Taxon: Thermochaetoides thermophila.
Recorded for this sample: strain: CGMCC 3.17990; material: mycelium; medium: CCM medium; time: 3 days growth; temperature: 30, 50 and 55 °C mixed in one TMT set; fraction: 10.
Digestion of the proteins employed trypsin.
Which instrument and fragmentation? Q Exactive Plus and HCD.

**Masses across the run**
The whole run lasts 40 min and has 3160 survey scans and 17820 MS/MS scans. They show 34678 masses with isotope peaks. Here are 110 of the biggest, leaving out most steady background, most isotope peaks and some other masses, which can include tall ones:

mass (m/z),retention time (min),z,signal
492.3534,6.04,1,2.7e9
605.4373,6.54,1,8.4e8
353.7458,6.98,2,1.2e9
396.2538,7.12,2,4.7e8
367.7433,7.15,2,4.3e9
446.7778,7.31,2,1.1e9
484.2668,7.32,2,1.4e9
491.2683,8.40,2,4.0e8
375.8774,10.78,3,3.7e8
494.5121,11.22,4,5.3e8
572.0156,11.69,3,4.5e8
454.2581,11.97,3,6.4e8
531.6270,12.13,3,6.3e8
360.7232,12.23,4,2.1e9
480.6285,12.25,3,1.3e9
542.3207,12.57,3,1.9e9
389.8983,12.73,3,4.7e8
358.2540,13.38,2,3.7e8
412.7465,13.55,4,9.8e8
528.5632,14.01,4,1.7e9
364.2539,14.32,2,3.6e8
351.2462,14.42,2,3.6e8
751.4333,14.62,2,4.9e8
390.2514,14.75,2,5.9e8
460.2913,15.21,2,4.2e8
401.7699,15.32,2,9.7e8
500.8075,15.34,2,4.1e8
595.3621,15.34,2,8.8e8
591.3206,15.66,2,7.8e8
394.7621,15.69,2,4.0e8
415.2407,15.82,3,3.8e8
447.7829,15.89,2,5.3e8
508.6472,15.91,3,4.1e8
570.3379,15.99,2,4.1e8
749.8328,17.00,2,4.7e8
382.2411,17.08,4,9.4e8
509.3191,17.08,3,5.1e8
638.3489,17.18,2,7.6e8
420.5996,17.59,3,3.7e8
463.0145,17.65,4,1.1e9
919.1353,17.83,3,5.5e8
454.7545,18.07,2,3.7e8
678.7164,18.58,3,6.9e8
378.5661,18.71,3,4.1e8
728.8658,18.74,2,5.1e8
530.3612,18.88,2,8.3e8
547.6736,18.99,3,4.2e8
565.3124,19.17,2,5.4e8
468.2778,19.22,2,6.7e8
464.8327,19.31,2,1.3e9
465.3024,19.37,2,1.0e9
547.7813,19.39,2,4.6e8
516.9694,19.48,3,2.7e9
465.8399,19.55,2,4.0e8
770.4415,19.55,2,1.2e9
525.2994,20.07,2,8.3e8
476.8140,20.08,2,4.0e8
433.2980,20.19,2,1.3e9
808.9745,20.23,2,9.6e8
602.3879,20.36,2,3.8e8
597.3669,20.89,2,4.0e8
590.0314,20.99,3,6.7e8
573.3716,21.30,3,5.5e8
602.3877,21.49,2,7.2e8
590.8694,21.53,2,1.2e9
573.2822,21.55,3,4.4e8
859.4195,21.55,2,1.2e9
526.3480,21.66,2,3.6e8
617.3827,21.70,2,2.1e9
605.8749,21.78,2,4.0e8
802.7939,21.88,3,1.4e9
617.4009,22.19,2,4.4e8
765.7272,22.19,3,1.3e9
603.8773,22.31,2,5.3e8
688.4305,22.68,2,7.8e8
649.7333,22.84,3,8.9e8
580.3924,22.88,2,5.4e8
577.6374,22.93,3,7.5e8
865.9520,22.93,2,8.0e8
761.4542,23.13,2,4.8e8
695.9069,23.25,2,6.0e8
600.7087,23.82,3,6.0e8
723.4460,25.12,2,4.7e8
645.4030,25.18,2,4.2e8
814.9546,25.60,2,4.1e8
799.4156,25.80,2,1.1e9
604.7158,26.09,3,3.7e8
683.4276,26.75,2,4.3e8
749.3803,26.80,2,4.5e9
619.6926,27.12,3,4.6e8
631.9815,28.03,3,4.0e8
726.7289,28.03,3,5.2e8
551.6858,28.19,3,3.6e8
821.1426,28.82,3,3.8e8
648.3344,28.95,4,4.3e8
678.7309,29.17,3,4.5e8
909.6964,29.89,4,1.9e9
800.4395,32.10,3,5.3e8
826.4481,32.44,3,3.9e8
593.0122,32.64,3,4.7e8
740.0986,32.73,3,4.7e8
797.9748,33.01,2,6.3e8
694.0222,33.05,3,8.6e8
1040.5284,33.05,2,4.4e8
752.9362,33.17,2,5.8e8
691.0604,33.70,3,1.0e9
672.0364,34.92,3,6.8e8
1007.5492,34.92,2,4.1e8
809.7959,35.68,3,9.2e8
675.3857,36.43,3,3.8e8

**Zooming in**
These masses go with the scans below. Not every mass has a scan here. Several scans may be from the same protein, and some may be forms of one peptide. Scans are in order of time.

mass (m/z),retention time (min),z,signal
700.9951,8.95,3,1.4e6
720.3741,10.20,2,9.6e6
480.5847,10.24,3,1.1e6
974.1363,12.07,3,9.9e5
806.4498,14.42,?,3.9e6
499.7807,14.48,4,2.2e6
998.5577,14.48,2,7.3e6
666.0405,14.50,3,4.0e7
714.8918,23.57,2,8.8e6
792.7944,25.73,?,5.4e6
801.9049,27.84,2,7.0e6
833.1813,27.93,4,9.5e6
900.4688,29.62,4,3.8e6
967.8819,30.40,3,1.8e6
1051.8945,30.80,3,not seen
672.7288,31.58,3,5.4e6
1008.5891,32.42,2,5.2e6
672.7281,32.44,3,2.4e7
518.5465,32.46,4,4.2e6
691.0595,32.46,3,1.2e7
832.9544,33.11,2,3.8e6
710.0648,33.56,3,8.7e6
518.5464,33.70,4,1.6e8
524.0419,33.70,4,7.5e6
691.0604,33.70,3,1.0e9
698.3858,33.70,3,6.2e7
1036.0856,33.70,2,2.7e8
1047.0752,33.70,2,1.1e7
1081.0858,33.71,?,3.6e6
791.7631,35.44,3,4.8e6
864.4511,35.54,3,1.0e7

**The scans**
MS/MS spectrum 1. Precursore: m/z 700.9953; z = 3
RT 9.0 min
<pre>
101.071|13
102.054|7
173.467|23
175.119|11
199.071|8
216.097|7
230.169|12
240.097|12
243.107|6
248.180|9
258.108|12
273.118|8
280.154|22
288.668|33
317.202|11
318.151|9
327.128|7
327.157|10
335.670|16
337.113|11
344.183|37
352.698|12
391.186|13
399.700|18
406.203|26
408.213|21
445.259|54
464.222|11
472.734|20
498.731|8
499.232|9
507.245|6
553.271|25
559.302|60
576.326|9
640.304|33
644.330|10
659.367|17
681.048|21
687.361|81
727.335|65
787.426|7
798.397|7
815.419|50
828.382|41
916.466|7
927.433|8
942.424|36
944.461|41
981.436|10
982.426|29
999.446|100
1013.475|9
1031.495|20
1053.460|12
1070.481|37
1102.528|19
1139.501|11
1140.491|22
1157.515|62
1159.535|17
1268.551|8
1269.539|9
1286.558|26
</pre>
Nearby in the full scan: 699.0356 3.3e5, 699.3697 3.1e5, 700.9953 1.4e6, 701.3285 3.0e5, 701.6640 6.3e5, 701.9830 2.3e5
Best candidate: (tmt)-SQNQQESAGNTSSFGSSR, 0.99
Assigned peaks: {"immonium Q": 101.071, "immonium E": 102.054, "y(1)": 175.119, "int NT": 216.097, "whole tag": 230.169, "int QE-H2O": 240.097, "int QN": 243.107, "int QE": 258.108, "int GNT": 273.118, "b(1)": 317.202, "y(4)": 406.203, "b(2)": 445.259, "y(5)": 553.271, "b(3)": 559.302, "y(6)": 640.304, "a(4)": 659.367, "b(4)": 687.361, "y(7)": 727.335, "a(5)": 787.426, "b(5)-NH3": 798.397, "b(5)": 815.419, "y(8)": 828.382, "a(6)": 916.466, "b(6)-NH3": 927.433, "y(9)": 942.424, "b(6)": 944.461, "y(10)-H2O": 981.436, "y(10)-NH3": 982.426, "y(10)": 999.446, "b(7)-H2O": 1013.475, "b(7)": 1031.495, "y(11)-NH3": 1053.460, "y(11)": 1070.481, "b(8)": 1102.528, "y(12)-H2O": 1139.501, "y(12)-NH3": 1140.491, "y(12)": 1157.515, "y(13)-H2O": 1268.551, "y(13)-NH3": 1269.539, "y(13)": 1286.558}

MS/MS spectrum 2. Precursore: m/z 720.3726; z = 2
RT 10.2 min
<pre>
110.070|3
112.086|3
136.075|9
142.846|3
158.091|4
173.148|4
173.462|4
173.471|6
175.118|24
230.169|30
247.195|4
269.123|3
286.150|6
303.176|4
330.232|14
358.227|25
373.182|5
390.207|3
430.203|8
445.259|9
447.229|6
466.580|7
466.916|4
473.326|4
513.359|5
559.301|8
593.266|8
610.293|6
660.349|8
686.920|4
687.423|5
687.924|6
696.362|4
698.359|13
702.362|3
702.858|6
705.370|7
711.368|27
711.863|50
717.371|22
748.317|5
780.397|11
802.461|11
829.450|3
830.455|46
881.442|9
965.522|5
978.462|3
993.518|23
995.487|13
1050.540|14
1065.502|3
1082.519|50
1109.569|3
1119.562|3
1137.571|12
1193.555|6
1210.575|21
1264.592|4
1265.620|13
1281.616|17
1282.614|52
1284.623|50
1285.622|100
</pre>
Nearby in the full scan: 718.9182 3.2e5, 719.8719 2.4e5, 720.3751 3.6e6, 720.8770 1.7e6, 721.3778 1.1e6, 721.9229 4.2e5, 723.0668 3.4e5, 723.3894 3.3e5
Best candidate: (tmt)-QSNTGLYGSQR, 0.99
Assigned peaks: {"immonium R-NH3": 112.086, "immonium Y": 136.075, "y(1)-NH3": 158.091, "y(1)": 175.118, "whole tag": 230.169, "y(2)-NH3": 286.150, "y(2)": 303.176, "a(1)": 330.232, "b(1)": 358.227, "y(3)-NH3": 373.182, "y(3)": 390.207, "y(4)-NH3": 430.203, "b(2)": 445.259, "y(4)": 447.229, "b(3)": 559.301, "y(5)-NH3": 593.266, "y(5)": 610.293, "b(4)": 660.349, "y(6)-H2O": 705.370, "p-H2O^2": 711.368, "p-NH3^2": 711.863, "b(5)": 717.371, "y(7)": 780.397, "a(6)": 802.461, "b(6)": 830.455, "y(8)": 881.442, "a(7)": 965.522, "y(9)-NH3": 978.462, "b(7)": 993.518, "y(9)": 995.487, "b(8)": 1050.540, "y(10)-NH3": 1065.502, "y(10)": 1082.519, "a(9)": 1109.569, "b(9)-H2O": 1119.562, "b(9)": 1137.571, "b(10)": 1265.620}

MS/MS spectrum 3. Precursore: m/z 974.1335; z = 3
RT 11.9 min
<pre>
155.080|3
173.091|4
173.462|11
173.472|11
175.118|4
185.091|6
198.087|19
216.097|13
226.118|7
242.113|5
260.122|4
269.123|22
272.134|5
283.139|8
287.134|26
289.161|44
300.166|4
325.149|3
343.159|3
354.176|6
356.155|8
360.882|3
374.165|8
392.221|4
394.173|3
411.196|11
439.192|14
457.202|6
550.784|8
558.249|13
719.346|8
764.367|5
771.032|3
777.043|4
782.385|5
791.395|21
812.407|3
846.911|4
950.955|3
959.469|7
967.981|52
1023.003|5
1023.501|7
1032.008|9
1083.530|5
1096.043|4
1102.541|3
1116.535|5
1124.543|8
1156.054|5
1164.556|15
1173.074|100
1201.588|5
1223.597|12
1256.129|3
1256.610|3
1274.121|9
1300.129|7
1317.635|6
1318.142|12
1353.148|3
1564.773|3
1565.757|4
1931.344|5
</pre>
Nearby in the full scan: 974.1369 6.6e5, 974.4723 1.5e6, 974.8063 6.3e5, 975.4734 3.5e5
Best candidate: unknown

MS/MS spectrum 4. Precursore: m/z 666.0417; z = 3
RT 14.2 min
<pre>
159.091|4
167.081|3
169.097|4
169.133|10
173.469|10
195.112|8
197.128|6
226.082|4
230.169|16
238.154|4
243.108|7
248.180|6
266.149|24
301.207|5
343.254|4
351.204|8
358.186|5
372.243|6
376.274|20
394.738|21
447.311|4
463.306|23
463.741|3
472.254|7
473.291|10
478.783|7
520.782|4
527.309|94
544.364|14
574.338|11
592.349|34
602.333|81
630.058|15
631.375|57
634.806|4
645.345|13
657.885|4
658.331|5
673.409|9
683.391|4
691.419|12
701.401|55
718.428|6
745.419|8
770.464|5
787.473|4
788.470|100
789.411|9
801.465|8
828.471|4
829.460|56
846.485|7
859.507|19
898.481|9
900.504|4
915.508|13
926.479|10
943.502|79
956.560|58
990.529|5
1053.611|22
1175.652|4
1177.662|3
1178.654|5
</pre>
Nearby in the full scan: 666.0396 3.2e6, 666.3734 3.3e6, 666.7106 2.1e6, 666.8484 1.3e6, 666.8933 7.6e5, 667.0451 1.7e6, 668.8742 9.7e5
Best candidate: (tmt)-AATEVQNPPAPVESK(tmt), 0.99
Assigned peaks: {"int PA": 169.097, "int PV-CO": 169.133, "int PP": 195.112, "int PV": 197.128, "whole tag": 230.169, "int QN": 243.108, "int PPA": 266.149, "b(1)": 301.207, "b(2)": 372.243, "y(1)": 376.274, "y(5)^2": 394.738, "y(2)": 463.306, "b(3)": 473.291, "y(7)^2": 478.783, "y(8)^2": 527.309, "y(3)-H2O": 574.338, "y(3)": 592.349, "b(4)": 602.333, "y(4)-H2O": 673.409, "b(5)-H2O": 683.391, "y(4)": 691.419, "b(5)": 701.401, "y(5)-H2O": 770.464, "y(5)": 788.470, "a(6)": 801.465, "b(6)": 829.460, "y(6)": 859.507, "a(7)": 915.508, "b(7)-NH3": 926.479, "b(7)": 943.502, "y(7)": 956.560, "y(8)": 1053.611}

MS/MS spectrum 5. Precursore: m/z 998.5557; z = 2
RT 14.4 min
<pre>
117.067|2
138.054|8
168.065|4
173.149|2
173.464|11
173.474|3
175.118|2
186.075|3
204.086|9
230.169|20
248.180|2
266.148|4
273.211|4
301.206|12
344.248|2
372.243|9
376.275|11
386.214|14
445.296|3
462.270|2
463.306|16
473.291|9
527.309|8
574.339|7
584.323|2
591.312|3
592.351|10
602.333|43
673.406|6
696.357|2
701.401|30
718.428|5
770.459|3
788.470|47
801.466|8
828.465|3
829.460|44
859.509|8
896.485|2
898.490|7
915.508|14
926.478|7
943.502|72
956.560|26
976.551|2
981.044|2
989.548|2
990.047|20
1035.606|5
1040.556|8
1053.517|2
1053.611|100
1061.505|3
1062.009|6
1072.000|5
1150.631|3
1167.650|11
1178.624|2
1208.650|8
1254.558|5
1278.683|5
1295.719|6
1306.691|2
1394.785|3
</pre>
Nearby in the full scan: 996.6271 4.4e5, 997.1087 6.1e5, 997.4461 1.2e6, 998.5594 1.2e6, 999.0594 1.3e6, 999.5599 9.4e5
The same neutral mass as scan 4, at another charge and at about the same time. Recurring here: scan 4's y(1), y(2), y(3), y(5), y(6), y(7), y(8) and y(8)^2.
Best candidate: (tmt)-AATEVQNPPAPVESK(tmt), 0.99
Assigned peaks: {"whole tag": 230.169, "int PPA": 266.148, "a(1)": 273.211, "b(1)": 301.206, "a(2)": 344.248, "b(2)": 372.243, "y(1)": 376.275, "a(3)": 445.296, "int PPAPV": 462.270, "y(2)": 463.306, "b(3)": 473.291, "y(8)^2": 527.309, "y(3)-H2O": 574.339, "int PPAPVE": 591.312, "y(3)": 592.351, "b(4)": 602.333, "y(4)-H2O": 673.406, "b(5)": 701.401, "y(5)-H2O": 770.459, "y(5)": 788.470, "a(6)": 801.466, "b(6)": 829.460, "y(6)": 859.509, "a(7)": 915.508, "b(7)-NH3": 926.478, "b(7)": 943.502, "y(7)": 956.560, "p-H2O^2": 989.548, "p-NH3^2": 990.047, "y(8)-H2O": 1035.606, "b(8)": 1040.556, "y(8)": 1053.611, "y(9)-NH3": 1150.631, "y(9)": 1167.650, "b(10)": 1208.650, "y(10)-NH3": 1278.683, "y(10)": 1295.719, "y(11)": 1394.785}

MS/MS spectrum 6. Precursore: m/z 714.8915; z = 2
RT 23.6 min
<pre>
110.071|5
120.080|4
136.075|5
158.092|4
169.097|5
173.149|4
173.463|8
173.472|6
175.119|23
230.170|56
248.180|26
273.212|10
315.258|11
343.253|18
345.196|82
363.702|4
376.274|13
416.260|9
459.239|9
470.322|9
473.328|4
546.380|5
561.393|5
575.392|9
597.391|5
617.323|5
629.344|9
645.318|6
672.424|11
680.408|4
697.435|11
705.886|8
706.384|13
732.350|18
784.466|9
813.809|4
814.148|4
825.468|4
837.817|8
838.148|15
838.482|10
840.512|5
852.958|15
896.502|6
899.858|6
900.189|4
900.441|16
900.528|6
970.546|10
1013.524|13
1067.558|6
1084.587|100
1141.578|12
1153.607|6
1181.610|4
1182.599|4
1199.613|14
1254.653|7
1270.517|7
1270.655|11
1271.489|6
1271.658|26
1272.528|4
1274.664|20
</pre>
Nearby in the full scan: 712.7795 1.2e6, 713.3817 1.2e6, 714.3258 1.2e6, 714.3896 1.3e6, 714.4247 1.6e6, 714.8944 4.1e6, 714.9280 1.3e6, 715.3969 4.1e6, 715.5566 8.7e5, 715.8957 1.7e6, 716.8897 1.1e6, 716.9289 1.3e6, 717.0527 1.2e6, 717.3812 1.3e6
Best candidate: (tmt)-N(deam)NWSPALQIR, 0.99
Assigned peaks: {"y(1)-NH3": 158.092, "int PA": 169.097, "y(1)": 175.119, "whole tag": 230.170, "b(1)": 345.196, "y(3)": 416.260, "b(2)": 459.239, "a(3)": 617.323, "b(3)": 645.318, "y(6)-NH3": 680.408, "y(6)": 697.435, "p-H2O^2": 705.886, "p-NH3^2": 706.384, "b(4)": 732.350, "y(7)": 784.466, "b(6)": 900.441, "y(8)": 970.546, "b(7)": 1013.524, "y(9)-NH3": 1067.558, "y(9)": 1084.587, "b(8)": 1141.578}

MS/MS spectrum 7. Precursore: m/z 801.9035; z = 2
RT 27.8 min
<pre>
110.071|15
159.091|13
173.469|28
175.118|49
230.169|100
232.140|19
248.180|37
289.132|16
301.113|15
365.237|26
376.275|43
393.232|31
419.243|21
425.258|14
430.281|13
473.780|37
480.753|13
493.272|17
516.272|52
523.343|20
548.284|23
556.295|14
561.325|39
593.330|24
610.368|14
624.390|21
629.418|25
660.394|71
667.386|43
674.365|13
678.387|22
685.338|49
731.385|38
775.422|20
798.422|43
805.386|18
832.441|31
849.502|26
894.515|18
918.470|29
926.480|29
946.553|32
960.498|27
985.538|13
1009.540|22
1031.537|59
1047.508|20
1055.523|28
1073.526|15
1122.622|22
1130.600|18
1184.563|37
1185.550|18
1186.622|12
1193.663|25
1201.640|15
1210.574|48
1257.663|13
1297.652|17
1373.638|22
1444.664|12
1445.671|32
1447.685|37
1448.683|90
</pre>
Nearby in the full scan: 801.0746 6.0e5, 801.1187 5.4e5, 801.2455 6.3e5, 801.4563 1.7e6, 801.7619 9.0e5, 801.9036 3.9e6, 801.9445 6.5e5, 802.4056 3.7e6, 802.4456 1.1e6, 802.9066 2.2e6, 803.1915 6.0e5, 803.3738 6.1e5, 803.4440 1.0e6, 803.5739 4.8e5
Best candidate: (tmt)-YYEIQEELMR, 0.99
Assigned peaks: {"y(1)": 175.118, "whole tag": 230.169, "y(2)-NH3": 289.132, "a(1)": 365.237, "b(1)": 393.232, "y(3)": 419.243, "y(4)": 548.284, "b(2)": 556.295, "b(3)": 685.338, "b(4)": 798.422, "y(6)": 805.386, "y(7)": 918.470, "b(5)": 926.480, "y(8)": 1047.508, "b(6)": 1055.523, "b(7)": 1184.563, "y(9)": 1210.574, "b(8)": 1297.652}

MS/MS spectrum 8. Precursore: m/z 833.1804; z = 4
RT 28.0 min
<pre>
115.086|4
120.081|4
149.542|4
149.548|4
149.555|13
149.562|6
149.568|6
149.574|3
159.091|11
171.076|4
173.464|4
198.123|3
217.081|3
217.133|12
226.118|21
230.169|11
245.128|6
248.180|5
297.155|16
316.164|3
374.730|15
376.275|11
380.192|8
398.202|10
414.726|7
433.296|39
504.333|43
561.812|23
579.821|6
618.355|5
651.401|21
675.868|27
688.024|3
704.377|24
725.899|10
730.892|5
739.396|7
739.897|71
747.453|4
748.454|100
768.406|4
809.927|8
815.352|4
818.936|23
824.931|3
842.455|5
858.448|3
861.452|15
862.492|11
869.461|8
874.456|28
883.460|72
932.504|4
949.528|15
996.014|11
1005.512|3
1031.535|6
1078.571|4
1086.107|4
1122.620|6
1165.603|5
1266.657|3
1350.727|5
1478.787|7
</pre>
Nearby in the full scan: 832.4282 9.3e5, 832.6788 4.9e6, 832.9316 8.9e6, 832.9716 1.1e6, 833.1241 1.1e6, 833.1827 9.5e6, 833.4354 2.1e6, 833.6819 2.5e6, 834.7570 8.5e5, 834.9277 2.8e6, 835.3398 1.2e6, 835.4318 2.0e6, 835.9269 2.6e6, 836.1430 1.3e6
Best candidate: not identified

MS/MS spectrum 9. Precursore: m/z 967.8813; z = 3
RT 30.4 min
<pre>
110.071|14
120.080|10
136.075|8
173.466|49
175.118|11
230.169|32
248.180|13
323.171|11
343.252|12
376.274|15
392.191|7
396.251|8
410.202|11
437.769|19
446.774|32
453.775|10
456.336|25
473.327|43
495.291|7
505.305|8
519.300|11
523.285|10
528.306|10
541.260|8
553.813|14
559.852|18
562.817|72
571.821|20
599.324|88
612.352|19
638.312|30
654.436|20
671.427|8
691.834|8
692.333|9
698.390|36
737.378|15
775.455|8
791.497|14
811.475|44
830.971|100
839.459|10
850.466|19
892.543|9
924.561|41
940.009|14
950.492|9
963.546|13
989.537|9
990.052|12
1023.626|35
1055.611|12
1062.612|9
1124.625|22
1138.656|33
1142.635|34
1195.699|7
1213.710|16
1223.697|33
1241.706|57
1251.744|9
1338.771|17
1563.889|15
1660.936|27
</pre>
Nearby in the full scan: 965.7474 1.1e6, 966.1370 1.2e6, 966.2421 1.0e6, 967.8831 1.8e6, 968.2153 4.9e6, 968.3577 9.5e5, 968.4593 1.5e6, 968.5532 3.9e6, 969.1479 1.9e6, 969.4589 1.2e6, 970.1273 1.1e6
Best candidate: (tmt)-LLPTHTYSVPPQSIDVLLVPGGAAAR, 0.99
Assigned peaks: {"immonium H": 110.071, "immonium Y": 136.075, "y(1)": 175.118, "whole tag": 230.169, "int PPQ": 323.171, "b(1)": 343.252, "b(5)^2": 396.251, "int PPQS": 410.202, "b(6)-H2O^2": 437.769, "b(6)^2": 446.774, "b(2)": 456.336, "b(7)-H2O^2": 519.300, "int PPQSI": 523.285, "b(7)^2": 528.306, "int PQSID": 541.260, "b(8)-H2O^2": 562.817, "b(8)^2": 571.821, "y(7)": 599.324, "b(9)-H2O^2": 612.352, "int PPQSID": 638.312, "b(4)": 654.436, "y(8)": 698.390, "b(5)": 791.497, "y(9)": 811.475, "y(17)^2": 830.971, "b(6)": 892.543, "y(10)": 924.561, "b(15)^2": 940.009, "b(16)^2": 989.537, "y(11)": 1023.626, "b(7)": 1055.611, "y(12)": 1138.656, "b(8)": 1142.635, "a(9)": 1213.710, "b(9)-H2O": 1223.697, "b(9)": 1241.706, "y(13)": 1251.744, "b(10)": 1338.771, "y(17)": 1660.936}

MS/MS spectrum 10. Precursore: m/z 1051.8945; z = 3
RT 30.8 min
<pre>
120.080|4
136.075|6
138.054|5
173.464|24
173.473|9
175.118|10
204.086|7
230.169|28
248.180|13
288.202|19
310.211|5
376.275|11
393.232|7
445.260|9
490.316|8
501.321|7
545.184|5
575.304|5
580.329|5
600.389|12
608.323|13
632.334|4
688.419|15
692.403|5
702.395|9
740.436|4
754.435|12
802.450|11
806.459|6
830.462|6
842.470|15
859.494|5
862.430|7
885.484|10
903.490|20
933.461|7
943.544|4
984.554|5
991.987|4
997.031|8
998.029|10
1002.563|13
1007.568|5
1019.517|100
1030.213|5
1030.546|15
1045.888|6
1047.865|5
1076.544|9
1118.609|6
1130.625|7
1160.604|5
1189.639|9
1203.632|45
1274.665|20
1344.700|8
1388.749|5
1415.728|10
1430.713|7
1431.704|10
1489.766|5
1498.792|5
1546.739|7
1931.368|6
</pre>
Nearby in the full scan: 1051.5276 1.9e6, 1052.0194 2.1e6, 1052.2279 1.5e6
Best candidate: (tmt)-YLVSQGC(cam)IK(tmt)PLC(cam)DLLAC(cam)PDNK(tmt) picked at isotope +2, 0.90
Assigned peaks: {"immonium Y": 136.075, "whole tag": 230.169, "y(1)": 376.275, "b(1)": 393.232, "y(2)": 490.316, "y(4)": 702.395, "b(9)^2": 754.435, "y(5)": 862.430, "y(6)": 933.461, "b(13)^2": 997.031, "b(7)-H2O": 1019.517, "y(9)": 1274.665}

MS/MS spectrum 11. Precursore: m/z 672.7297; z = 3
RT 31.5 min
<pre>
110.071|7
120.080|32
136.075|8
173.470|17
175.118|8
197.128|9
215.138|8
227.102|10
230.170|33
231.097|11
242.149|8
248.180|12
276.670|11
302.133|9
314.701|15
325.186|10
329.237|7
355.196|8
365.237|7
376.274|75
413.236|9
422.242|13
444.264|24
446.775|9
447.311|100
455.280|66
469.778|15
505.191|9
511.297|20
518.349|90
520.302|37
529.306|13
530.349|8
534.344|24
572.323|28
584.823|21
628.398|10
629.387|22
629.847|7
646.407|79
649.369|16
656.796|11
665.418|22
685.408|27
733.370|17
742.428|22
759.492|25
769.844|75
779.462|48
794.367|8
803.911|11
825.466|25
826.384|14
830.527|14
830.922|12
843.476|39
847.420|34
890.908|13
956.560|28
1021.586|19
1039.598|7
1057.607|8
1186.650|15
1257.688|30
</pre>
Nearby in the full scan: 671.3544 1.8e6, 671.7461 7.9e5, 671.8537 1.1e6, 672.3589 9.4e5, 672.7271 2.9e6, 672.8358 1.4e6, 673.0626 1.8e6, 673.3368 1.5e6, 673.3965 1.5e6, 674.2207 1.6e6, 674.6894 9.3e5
Best candidate: (tmt)-VN(deam)QIGTLTEAIQAAK(tmt), 0.98
Assigned peaks: {"int TL-H2O": 197.128, "int TL": 215.138, "whole tag": 230.170, "int TE": 231.097, "int QI": 242.149, "int TEA": 302.133, "b(1)": 329.237, "y(1)": 376.274, "b(2)": 444.264, "y(2)": 447.311, "y(3)": 518.349, "b(3)": 572.323, "y(4)-H2O": 628.398, "y(4)-NH3": 629.387, "y(4)": 646.407, "b(4)": 685.408, "b(5)": 742.428, "y(5)": 759.492, "b(6)-H2O": 825.466, "y(6)": 830.527, "b(6)": 843.476, "b(7)": 956.560, "b(8)-H2O": 1039.598, "b(8)": 1057.607, "b(9)": 1186.650, "b(10)": 1257.688}

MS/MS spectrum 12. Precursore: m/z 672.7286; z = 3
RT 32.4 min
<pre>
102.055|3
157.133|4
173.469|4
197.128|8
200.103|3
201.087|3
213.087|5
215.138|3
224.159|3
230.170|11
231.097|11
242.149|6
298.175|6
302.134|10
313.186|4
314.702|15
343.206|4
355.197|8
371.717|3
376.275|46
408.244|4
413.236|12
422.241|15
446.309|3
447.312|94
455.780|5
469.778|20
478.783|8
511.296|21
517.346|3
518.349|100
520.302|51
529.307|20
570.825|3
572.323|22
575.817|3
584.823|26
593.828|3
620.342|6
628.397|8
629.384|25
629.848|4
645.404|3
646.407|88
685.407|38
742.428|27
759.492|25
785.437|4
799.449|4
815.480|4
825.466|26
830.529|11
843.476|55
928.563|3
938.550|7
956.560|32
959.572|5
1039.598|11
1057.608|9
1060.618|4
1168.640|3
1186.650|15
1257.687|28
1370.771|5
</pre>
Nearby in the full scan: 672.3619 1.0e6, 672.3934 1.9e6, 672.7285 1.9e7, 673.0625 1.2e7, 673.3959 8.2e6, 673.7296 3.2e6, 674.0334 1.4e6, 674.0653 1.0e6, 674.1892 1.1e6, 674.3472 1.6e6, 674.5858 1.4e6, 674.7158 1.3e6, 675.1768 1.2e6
Same precursor as scan 11. Recurring here: scan 11's b(9), b(10), y(1), y(2), y(3), y(4), y(5) and y(6).
Best candidate: (tmt)-VN(deam)QIGTLTEAIQAAK(tmt), 0.80; (tmt)-VNQ(deam)IGTLTEAIQAAK(tmt), 0.15
Assigned peaks (top candidate): {"immonium E": 102.055, "int TL-H2O": 197.128, "int QA": 200.103, "int EA": 201.087, "int TE-H2O": 213.087, "int TL": 215.138, "y(2)^2": 224.159, "whole tag": 230.170, "int TE": 231.097, "int QI": 242.149, "int TEA": 302.134, "int AIQ": 313.186, "y(1)": 376.275, "y(2)": 447.312, "y(3)": 518.349, "b(3)": 572.323, "y(4)-H2O": 628.397, "y(4)-NH3": 629.384, "y(4)": 646.407, "b(4)": 685.407, "b(5)": 742.428, "y(5)": 759.492, "a(6)": 815.480, "b(6)-H2O": 825.466, "y(6)": 830.529, "b(6)": 843.476, "a(7)": 928.563, "b(7)-H2O": 938.550, "b(7)": 956.560, "y(7)": 959.572, "b(8)-H2O": 1039.598, "b(8)": 1057.608, "y(8)": 1060.618, "b(9)-H2O": 1168.640, "b(9)": 1186.650, "b(10)": 1257.687, "b(11)": 1370.771}

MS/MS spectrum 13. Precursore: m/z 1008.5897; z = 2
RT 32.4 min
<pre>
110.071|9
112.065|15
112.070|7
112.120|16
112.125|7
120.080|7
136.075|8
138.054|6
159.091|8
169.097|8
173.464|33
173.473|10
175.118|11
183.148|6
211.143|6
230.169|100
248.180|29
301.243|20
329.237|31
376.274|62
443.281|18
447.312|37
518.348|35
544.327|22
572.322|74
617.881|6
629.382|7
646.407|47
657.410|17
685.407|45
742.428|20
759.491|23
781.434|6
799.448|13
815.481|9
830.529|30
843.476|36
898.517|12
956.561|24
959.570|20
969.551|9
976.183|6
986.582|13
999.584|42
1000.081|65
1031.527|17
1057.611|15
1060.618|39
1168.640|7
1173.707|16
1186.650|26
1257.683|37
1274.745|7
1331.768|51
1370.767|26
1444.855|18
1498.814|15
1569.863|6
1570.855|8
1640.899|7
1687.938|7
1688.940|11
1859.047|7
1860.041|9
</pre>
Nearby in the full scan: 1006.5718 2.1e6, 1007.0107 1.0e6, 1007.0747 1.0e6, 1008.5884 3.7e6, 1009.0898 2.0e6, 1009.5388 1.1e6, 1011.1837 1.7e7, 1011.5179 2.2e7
The same neutral mass as scan 11, at another charge. A modification may sit on another residue here, which would move the fragments between the two sites. Recurring here: that scan's b(9), b(10), y(1), y(2), y(3), y(4), y(5) and y(6).
Best candidate: (tmt)-VNQ(deam)IGTLTEAIQAAK(tmt), 0.95
Assigned peaks: {"whole tag": 230.169, "a(1)": 301.243, "b(1)": 329.237, "y(1)": 376.274, "b(2)": 443.281, "y(2)": 447.312, "y(3)": 518.348, "a(3)": 544.327, "b(3)": 572.322, "y(4)-NH3": 629.382, "y(4)": 646.407, "a(4)": 657.410, "b(4)": 685.407, "b(5)": 742.428, "y(5)": 759.491, "a(6)": 815.481, "y(6)": 830.529, "b(6)": 843.476, "b(7)": 956.561, "y(7)": 959.570, "p-H2O^2": 999.584, "p-NH3^2": 1000.081, "b(8)": 1057.611, "y(8)": 1060.618, "b(9)-H2O": 1168.640, "y(9)": 1173.707, "b(9)": 1186.650, "b(10)": 1257.683, "y(10)": 1274.745, "y(11)": 1331.768, "b(11)": 1370.767, "y(12)": 1444.855, "b(12)": 1498.814, "b(13)": 1569.863, "b(13) 13C": 1570.855, "b(14)": 1640.899, "y(14)": 1687.938, "y(14) 13C": 1688.940}

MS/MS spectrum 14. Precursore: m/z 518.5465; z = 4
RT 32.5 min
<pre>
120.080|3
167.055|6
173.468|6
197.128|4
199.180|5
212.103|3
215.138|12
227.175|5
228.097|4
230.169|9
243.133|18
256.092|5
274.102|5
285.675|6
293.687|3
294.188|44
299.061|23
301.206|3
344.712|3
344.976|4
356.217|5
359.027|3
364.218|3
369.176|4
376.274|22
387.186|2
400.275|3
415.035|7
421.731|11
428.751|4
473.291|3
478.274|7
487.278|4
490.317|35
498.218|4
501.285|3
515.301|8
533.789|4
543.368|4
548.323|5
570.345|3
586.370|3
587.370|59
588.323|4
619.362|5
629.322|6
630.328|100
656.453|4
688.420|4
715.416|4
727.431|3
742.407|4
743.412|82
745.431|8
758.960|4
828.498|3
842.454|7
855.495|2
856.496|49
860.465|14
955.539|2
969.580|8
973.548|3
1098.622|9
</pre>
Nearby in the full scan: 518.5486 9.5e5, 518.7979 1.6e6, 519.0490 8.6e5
Best candidate: (tmt)-AVDDILLELDGTPNK(tmt), 0.99
Assigned peaks: {"int IL-CO": 199.180, "int PN": 212.103, "int LE-CO": 215.138, "int IL": 227.175, "whole tag": 230.169, "int LE": 243.133, "int DGT-H2O": 256.092, "int DGT": 274.102, "y(3)-NH3^2": 285.675, "y(3)^2": 294.188, "b(1)": 301.206, "y(4)^2": 344.712, "int LLE": 356.217, "y(5)-H2O^2": 364.218, "y(1)": 376.274, "int LDGT": 387.186, "b(2)": 400.275, "y(6)-H2O^2": 421.731, "y(2)-NH3": 473.291, "y(7)-H2O^2": 478.274, "y(7)^2": 487.278, "y(2)": 490.317, "b(3)": 515.301, "y(3)-NH3": 570.345, "y(3)": 587.370, "b(4)": 630.328, "y(4)": 688.420, "a(5)": 715.416, "y(5)-H2O": 727.431, "b(5)": 743.412, "a(6)": 828.498, "y(6)-H2O": 842.454, "b(6)": 856.496, "y(6)": 860.465, "y(7)-H2O": 955.539, "b(7)": 969.580, "y(7)": 973.548, "b(8)": 1098.622}

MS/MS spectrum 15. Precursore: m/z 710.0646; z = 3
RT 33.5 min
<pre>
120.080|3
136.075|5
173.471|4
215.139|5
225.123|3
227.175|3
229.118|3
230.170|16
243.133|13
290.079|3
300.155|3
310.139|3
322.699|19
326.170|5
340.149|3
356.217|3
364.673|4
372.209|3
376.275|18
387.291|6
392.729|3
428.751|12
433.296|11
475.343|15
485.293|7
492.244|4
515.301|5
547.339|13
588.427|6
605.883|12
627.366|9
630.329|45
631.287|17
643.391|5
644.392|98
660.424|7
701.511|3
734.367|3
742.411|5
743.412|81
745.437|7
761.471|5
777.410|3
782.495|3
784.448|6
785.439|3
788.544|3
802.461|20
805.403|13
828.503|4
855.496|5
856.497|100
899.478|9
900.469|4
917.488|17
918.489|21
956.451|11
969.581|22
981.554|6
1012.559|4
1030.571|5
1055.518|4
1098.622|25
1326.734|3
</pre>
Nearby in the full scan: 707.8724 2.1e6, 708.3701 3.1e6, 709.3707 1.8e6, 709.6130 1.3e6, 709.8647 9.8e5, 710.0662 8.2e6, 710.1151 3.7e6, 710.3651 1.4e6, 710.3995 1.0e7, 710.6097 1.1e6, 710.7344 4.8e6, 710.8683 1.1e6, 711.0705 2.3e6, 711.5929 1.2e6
Best candidate: unassigned

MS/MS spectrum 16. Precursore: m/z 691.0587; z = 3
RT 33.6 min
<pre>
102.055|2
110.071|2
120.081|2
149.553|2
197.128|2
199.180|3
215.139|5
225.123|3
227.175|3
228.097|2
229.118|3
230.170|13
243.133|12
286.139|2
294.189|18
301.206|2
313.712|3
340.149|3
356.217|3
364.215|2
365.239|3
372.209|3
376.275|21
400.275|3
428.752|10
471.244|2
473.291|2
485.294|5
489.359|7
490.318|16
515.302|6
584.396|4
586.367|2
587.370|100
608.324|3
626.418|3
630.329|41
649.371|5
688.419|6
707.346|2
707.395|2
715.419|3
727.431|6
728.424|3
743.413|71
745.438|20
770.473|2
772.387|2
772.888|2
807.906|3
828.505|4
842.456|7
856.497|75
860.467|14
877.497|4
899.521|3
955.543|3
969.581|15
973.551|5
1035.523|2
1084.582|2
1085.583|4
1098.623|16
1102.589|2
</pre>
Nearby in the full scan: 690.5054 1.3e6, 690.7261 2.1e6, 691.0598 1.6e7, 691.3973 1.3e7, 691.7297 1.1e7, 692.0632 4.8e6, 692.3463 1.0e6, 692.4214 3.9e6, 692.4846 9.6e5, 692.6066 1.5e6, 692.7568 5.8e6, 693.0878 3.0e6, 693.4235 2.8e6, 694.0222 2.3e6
The same neutral mass as scan 14, at another charge. Recurring here: scan 14's b(8), y(1), y(2), y(3), y(3)^2, y(4), y(6) and y(7).
Best candidate: (tmt)-AVDDILLELDGTPNK(tmt), 0.99
Assigned peaks: {"immonium E": 102.055, "int IL-CO": 199.180, "int LE-CO": 215.139, "int LE-H2O": 225.123, "int IL": 227.175, "int DI": 229.118, "whole tag": 230.170, "int LE": 243.133, "int LDG": 286.139, "y(3)^2": 294.189, "b(1)": 301.206, "int LLE": 356.217, "y(5)-H2O^2": 364.215, "y(1)": 376.275, "b(2)": 400.275, "int LELD": 471.244, "y(2)-NH3": 473.291, "y(2)": 490.318, "b(3)": 515.302, "y(3)": 587.370, "b(4)": 630.329, "y(4)": 688.419, "a(5)": 715.419, "y(5)-H2O": 727.431, "b(5)": 743.413, "y(5)": 745.438, "a(6)": 828.505, "y(6)-H2O": 842.456, "b(6)": 856.497, "y(6)": 860.467, "y(7)-H2O": 955.543, "b(7)": 969.581, "y(7)": 973.551, "y(8)-H2O": 1084.582, "b(8)": 1098.623, "y(8)": 1102.589}

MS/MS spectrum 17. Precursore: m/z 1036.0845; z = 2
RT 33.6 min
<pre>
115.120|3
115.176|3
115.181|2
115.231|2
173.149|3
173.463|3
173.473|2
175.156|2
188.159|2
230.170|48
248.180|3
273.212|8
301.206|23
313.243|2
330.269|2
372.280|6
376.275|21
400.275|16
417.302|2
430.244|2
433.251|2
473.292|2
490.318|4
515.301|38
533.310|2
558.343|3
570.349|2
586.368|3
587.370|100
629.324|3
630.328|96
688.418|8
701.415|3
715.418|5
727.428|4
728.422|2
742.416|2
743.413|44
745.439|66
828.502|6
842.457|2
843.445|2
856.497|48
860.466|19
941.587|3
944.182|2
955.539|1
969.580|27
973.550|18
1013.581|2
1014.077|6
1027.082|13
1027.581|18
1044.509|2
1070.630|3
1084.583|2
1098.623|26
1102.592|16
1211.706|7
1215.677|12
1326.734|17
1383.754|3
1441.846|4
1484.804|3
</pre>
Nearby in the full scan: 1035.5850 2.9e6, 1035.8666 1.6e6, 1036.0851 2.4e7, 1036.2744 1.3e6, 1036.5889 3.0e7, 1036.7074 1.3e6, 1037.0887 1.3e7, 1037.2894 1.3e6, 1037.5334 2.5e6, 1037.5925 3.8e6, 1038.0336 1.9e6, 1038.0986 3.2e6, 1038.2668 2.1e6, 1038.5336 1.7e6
The same neutral mass as scan 16, at another charge and at about the same time. Shared peaks include scan 16's y(1), y(2), y(3), y(4), y(5), y(6), y(7) and y(8).
Best candidate: (tmt)-AVDDILLELDGTPNK(tmt), 0.99
Assigned peaks: {"whole tag": 230.170, "a(1)": 273.212, "b(1)": 301.206, "a(2)": 372.280, "y(1)": 376.275, "b(2)": 400.275, "y(2)-NH3": 473.292, "y(2)": 490.318, "b(3)": 515.301, "y(3)-NH3": 570.349, "y(3)": 587.370, "b(4)": 630.328, "y(4)": 688.418, "a(5)": 715.418, "y(5)-H2O": 727.428, "b(5)": 743.413, "y(5)": 745.439, "a(6)": 828.502, "y(6)-H2O": 842.457, "y(6)-NH3": 843.445, "b(6)": 856.497, "y(6)": 860.466, "a(7)": 941.587, "y(7)-H2O": 955.539, "b(7)": 969.580, "y(7)": 973.550, "p-H2O^2": 1027.082, "p-NH3^2": 1027.581, "a(8)": 1070.630, "y(8)-H2O": 1084.583, "b(8)": 1098.623, "y(8)": 1102.592, "b(9)": 1211.706, "y(9)": 1215.677, "b(10)": 1326.734, "b(11)": 1383.754, "y(11)": 1441.846, "b(12)": 1484.804}

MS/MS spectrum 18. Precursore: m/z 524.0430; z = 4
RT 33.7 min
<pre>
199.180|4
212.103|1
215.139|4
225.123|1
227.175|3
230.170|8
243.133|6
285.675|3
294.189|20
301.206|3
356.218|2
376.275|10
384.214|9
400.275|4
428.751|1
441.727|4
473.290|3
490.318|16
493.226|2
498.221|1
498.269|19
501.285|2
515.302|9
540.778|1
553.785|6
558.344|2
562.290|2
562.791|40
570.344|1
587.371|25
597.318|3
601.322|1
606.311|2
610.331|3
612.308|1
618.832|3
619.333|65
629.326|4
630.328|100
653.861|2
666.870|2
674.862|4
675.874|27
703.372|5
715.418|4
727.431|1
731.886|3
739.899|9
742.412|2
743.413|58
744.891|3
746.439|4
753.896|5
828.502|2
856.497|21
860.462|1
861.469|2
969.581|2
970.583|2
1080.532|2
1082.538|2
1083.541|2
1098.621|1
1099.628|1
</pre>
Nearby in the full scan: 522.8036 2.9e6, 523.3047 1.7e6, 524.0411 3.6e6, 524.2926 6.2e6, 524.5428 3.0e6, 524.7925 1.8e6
Relative to scan 14, the neutral mass is about 21.99 Da heavier. The peaks in common include scan 14's b(5), b(6), b(7), b(8), y(1), y(2), y(3) and y(3)^2. Shifted by that mass, divided by the ion's charge: that scan's y(7)^2 to 498.269.
Best candidate: (tmt)-AVDDILLELDGTPNK(tmt) + a sodium ion in place of a proton (+21.982 Da) (site open), 0.90
Assigned peaks: {"int IL-CO": 199.180, "int PN": 212.103, "int LE-CO": 215.139, "int LE-H2O": 225.123, "int IL": 227.175, "whole tag": 230.170, "int LE": 243.133, "y(3)-NH3^2": 285.675, "y(3)^2": 294.189, "b(1)": 301.206, "int LLE": 356.218, "y(1)": 376.275, "b(2)": 400.275, "y(6)^2": 441.727, "y(2)-NH3": 473.290, "y(2)": 490.318, "int LELD(na)": 493.226, "y(7)^2": 498.269, "b(3)": 515.302, "y(8)-H2O^2": 553.785, "y(8)^2": 562.791, "y(3)-NH3": 570.344, "y(3)": 587.371, "y(9)-H2O^2": 610.331, "y(9)^2": 619.333, "b(4)": 630.328, "y(10)-H2O^2": 666.870, "y(10)^2": 675.874, "a(5)": 715.418, "y(5)-H2O": 727.431, "b(5)": 743.413, "a(6)": 828.502, "b(6)": 856.497, "b(7)": 969.581, "b(8)": 1098.621, "b(8) 13C": 1099.628}

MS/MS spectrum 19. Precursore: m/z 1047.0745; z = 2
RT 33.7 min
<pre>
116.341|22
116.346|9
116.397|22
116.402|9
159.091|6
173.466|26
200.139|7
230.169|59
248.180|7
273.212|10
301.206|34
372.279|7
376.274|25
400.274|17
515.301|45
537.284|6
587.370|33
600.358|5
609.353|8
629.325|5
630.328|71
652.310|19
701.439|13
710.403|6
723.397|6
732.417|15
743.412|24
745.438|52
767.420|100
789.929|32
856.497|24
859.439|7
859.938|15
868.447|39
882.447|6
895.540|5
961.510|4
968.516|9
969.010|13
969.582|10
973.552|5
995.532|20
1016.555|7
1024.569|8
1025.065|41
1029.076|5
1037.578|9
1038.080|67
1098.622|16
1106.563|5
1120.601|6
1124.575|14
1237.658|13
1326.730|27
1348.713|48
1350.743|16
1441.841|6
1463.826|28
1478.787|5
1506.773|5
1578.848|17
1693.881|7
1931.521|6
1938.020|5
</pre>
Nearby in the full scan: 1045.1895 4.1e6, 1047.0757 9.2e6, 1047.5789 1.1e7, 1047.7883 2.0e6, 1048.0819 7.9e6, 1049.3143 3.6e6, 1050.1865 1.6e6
The same neutral mass as scan 18, at another charge and at about the same time. The peaks in common include that scan's b(3), b(4), b(5), b(6), b(7), b(8), y(1) and y(3).
Best candidate: (tmt)-AVDDILLELDGTPNK(tmt) with a sodium ion in place of a proton (+21.982 Da) (unlocalised), 0.90
Assigned peaks: {"whole tag": 230.169, "a(1)": 273.212, "b(1)": 301.206, "a(2)": 372.279, "y(1)": 376.274, "b(2)": 400.274, "b(3)": 515.301, "y(3)": 587.370, "b(4)": 630.328, "y(11)^2": 732.417, "b(5)": 743.412, "y(5)": 745.438, "y(12)^2": 789.929, "b(6)": 856.497, "y(6)": 882.447, "b(7)": 969.582, "y(7)": 995.532, "p-H2O^2": 1038.080, "b(8)": 1098.622, "y(8)-H2O": 1106.563, "y(8)": 1124.575, "y(9)": 1237.658, "b(10)": 1348.713, "y(10)": 1350.743, "y(11)": 1463.826, "a(12)": 1478.787, "b(12)": 1506.773, "y(12)": 1578.848, "y(13)": 1693.881}

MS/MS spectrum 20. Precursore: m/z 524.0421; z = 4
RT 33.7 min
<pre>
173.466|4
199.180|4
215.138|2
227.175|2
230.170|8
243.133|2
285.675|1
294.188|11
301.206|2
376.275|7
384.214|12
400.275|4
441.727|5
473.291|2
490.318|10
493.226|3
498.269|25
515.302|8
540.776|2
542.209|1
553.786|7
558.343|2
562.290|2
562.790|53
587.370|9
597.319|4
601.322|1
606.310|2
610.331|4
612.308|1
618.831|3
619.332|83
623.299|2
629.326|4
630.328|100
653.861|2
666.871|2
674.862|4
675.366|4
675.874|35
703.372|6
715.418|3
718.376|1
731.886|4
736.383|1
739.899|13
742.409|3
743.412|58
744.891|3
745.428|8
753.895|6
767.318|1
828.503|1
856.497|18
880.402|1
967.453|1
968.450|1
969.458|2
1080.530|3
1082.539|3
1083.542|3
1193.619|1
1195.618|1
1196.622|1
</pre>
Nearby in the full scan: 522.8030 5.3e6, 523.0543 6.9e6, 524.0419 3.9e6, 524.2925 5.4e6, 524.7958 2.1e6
The same precursor as scan 18 and at about the same time. Shared peaks include that scan's y(2), y(3), y(3)^2, y(6)^2, y(7)^2, y(8)^2, y(9)^2 and y(10)^2.
Best candidate: (tmt)-AVDDILLELDGTPNK(tmt) with a sodium ion in place of a proton (+21.982 Da); the site is not settled, 0.90
Assigned peaks: {"int IL-CO": 199.180, "int LE-CO": 215.138, "int IL": 227.175, "whole tag": 230.170, "int LE": 243.133, "y(3)-NH3^2": 285.675, "y(3)^2": 294.188, "b(1)": 301.206, "y(1)": 376.275, "b(2)": 400.275, "y(6)^2": 441.727, "y(2)-NH3": 473.291, "y(2)": 490.318, "int LELD(na)": 493.226, "y(7)^2": 498.269, "b(3)": 515.302, "y(8)-H2O^2": 553.786, "y(8)^2": 562.790, "y(3)": 587.370, "y(9)-H2O^2": 610.331, "y(9)^2": 619.332, "b(4)": 630.328, "y(10)-H2O^2": 666.871, "y(10)^2": 675.874, "a(5)": 715.418, "b(5)": 743.412, "a(6)": 828.503, "b(6)": 856.497}

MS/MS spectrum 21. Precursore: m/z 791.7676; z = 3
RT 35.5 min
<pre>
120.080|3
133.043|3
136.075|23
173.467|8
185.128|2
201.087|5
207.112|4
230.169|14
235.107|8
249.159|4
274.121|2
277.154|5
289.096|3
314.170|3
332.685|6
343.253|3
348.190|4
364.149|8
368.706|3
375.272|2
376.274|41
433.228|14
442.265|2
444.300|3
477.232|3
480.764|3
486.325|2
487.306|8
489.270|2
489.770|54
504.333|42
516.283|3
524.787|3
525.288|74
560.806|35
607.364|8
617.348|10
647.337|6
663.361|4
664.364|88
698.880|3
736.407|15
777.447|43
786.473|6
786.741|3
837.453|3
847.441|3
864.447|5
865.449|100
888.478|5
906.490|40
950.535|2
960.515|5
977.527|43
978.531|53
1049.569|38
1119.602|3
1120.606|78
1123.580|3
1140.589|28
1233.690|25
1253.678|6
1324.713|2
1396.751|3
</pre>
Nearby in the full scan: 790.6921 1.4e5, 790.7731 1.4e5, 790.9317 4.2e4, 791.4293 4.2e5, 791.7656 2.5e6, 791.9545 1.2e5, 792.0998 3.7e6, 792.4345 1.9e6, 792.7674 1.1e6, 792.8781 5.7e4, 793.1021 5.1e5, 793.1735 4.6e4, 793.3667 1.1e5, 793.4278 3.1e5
Best candidate: (tmt)-LTYEELAALYAELC(cam)QK(tmt), 0.90
Assigned peaks: {"immonium C(cam)": 133.043, "immonium Y": 136.075, "int LA": 185.128, "int AE": 201.087, "int YA-CO": 207.112, "whole tag": 230.169, "int YA": 235.107, "int LY-CO": 249.159, "int LC(cam)": 274.121, "int LY": 277.154, "int C(cam)Q": 289.096, "int ELA": 314.170, "y(3)^2": 332.685, "b(1)": 343.253, "int ALY": 348.190, "int YAE": 364.149, "y(1)": 376.274, "b(2)": 444.300, "int LYAE": 477.232, "y(2)-H2O": 486.325, "y(2)-NH3": 487.306, "y(6)^2": 489.270, "y(2)": 504.333, "b(3)": 607.364, "y(3)-NH3": 647.337, "y(3)": 664.364, "b(4)": 736.407, "y(4)": 777.447, "a(5)": 837.453, "b(5)-H2O": 847.441, "b(5)": 865.449, "y(5)-H2O": 888.478, "y(5)": 906.490, "a(6)": 950.535, "b(6)-H2O": 960.515, "y(6)": 977.527, "b(6)": 978.531, "b(7)": 1049.569, "b(8)": 1120.606, "y(7)": 1140.589, "b(9)": 1233.690, "y(8)": 1253.678, "y(9)": 1324.713, "b(10)": 1396.751}

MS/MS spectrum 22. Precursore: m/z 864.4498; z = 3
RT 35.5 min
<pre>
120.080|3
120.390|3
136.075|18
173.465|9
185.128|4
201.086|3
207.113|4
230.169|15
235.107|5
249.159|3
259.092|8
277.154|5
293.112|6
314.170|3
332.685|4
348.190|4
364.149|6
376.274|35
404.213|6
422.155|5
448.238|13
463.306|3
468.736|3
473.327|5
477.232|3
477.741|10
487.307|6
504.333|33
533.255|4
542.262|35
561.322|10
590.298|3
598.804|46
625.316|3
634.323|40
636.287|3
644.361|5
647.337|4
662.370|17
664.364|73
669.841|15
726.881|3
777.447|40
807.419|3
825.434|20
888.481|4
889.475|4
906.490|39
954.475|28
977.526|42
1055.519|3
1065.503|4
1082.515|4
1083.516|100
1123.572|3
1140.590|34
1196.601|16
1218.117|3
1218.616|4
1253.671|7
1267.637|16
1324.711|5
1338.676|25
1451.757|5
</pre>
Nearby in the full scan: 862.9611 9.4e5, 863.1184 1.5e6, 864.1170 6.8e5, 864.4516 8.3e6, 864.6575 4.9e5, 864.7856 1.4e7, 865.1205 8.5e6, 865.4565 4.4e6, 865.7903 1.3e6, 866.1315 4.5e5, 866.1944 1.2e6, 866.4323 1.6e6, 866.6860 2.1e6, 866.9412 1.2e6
Compared with scan 21, the neutral mass is about 218.05 Da heavier. The peaks in common include scan 21's y(3), y(3)^2, y(4), y(5), y(6), y(7), y(8) and y(9). Moved by the same mass: that scan's b(4) to 954.475 (b(5) here), b(5) to 1083.516 (b(6) here), b(6) to 1196.601 (b(7) here), b(7) to 1267.637 (b(8) here), b(8) to 1338.676 (b(9) here).
Best candidate: (tmt)-W(diox)LTYEELAALYAELC(cam)QK(tmt), 0.90
Assigned peaks: {"immonium Y": 136.075, "int LA": 185.128, "int AE": 201.086, "int YA-CO": 207.113, "whole tag": 230.169, "int YA": 235.107, "int LY-CO": 249.159, "int EE": 259.092, "int LY": 277.154, "int YE": 293.112, "int ELA": 314.170, "y(3)^2": 332.685, "int ALY": 348.190, "int YAE": 364.149, "y(1)": 376.274, "int YEE": 422.155, "b(1)": 448.238, "int LYAE": 477.232, "y(2)-NH3": 487.307, "y(2)": 504.333, "b(2)": 561.322, "b(3)-H2O": 644.361, "y(3)-NH3": 647.337, "b(3)": 662.370, "y(3)": 664.364, "y(4)": 777.447, "b(4)-H2O": 807.419, "b(4)": 825.434, "y(5)-H2O": 888.481, "y(5)": 906.490, "b(5)": 954.475, "y(6)": 977.526, "a(6)": 1055.519, "b(6)-H2O": 1065.503, "b(6)": 1083.516, "y(7)-NH3": 1123.572, "y(7)": 1140.590, "b(7)": 1196.601, "y(8)": 1253.671, "b(8)": 1267.637, "y(9)": 1324.711, "b(9)": 1338.676, "b(10)": 1451.757}

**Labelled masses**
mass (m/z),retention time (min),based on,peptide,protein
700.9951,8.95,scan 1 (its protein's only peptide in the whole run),(tmt)-SQNQQESAGNTSSFGSSR,Uncharacterized protein (G0S324) (rests on one peptide)
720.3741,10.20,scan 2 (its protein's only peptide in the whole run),(tmt)-QSNTGLYGSQR,Large ribosomal subunit protein bL28m (G0RYU6) (rests on one peptide)
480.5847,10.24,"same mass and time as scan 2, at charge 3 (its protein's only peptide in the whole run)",(tmt)-QSNTGLYGSQR,Large ribosomal subunit protein bL28m (G0RYU6) (rests on one peptide)
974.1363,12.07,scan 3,no label,-
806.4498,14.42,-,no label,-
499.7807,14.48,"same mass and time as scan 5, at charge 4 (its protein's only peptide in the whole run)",(tmt)-AATEVQNPPAPVESK(tmt),YAG7-like dimerisation domain-containing protein (G0RYF2) (rests on one peptide)
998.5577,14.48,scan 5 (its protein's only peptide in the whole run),(tmt)-AATEVQNPPAPVESK(tmt),YAG7-like dimerisation domain-containing protein (G0RYF2) (rests on one peptide)
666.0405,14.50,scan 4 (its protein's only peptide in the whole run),(tmt)-AATEVQNPPAPVESK(tmt),YAG7-like dimerisation domain-containing protein (G0RYF2) (rests on one peptide)
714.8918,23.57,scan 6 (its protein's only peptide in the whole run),(tmt)-N(deam)NWSPALQIR,E2 ubiquitin-conjugating enzyme (G0S1E1) (rests on one peptide)
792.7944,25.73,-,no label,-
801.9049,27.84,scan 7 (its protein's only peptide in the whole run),(tmt)-YYEIQEELMR,Uncharacterized protein (G0S489) (rests on one peptide)
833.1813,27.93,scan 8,no label,-
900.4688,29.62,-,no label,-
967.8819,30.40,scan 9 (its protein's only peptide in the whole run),(tmt)-LLPTHTYSVPPQSIDVLLVPGGAAAR,Putative thij/pfpi family protein (G0RZ96) (rests on one peptide)
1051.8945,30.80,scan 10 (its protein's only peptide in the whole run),(tmt)-YLVSQGC(cam)IK(tmt)PLC(cam)DLLAC(cam)PDNK(tmt) picked at isotope +2,Importin subunit alpha (G0SDT2) (rests on one peptide)
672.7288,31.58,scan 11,(tmt)-VN(deam)QIGTLTEAIQAAK(tmt),Enolase (G0SGR6)
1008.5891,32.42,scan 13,(tmt)-VNQ(deam)IGTLTEAIQAAK(tmt),Enolase (G0SGR6)
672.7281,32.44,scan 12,(tmt)-VN(deam)QIGTLTEAIQAAK(tmt) (site uncertain),Enolase (G0SGR6)
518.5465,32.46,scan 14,(tmt)-AVDDILLELDGTPNK(tmt),Enolase (G0SGR6)
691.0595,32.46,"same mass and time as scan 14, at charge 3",(tmt)-AVDDILLELDGTPNK(tmt),Enolase (G0SGR6)
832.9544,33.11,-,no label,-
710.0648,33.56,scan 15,no label,-
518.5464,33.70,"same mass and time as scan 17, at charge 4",(tmt)-AVDDILLELDGTPNK(tmt),Enolase (G0SGR6)
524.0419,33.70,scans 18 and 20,(tmt)-AVDDILLELDGTPNK(tmt) with a sodium ion in place of a proton (+21.982 Da); the site is not settled,Enolase (G0SGR6)
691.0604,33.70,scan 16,(tmt)-AVDDILLELDGTPNK(tmt),Enolase (G0SGR6)
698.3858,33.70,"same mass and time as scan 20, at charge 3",(tmt)-AVDDILLELDGTPNK(tmt) with a sodium ion in place of a proton (+21.982 Da) (unlocalised),Enolase (G0SGR6)
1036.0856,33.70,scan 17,(tmt)-AVDDILLELDGTPNK(tmt),Enolase (G0SGR6)
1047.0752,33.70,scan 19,"(tmt)-AVDDILLELDGTPNK(tmt) and a sodium ion in place of a proton (+21.982 Da), position not fixed by the fragments",Enolase (G0SGR6)
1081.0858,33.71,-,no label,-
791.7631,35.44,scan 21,(tmt)-LTYEELAALYAELC(cam)QK(tmt),Enolase (G0SGR6)
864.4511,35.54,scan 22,(tmt)-W(diox)LTYEELAALYAELC(cam)QK(tmt),Enolase (G0SGR6)

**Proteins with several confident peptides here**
- Scans 11, 12, 13, 14, 16, 17, 18, 19, 20, 21 and 22: 4 peptides of Enolase (CTHT_0067300, G0SGR6, Chaetomium thermophilum). These scans cover residues 89-103, 274-290 and 348-362 of its 438 residues.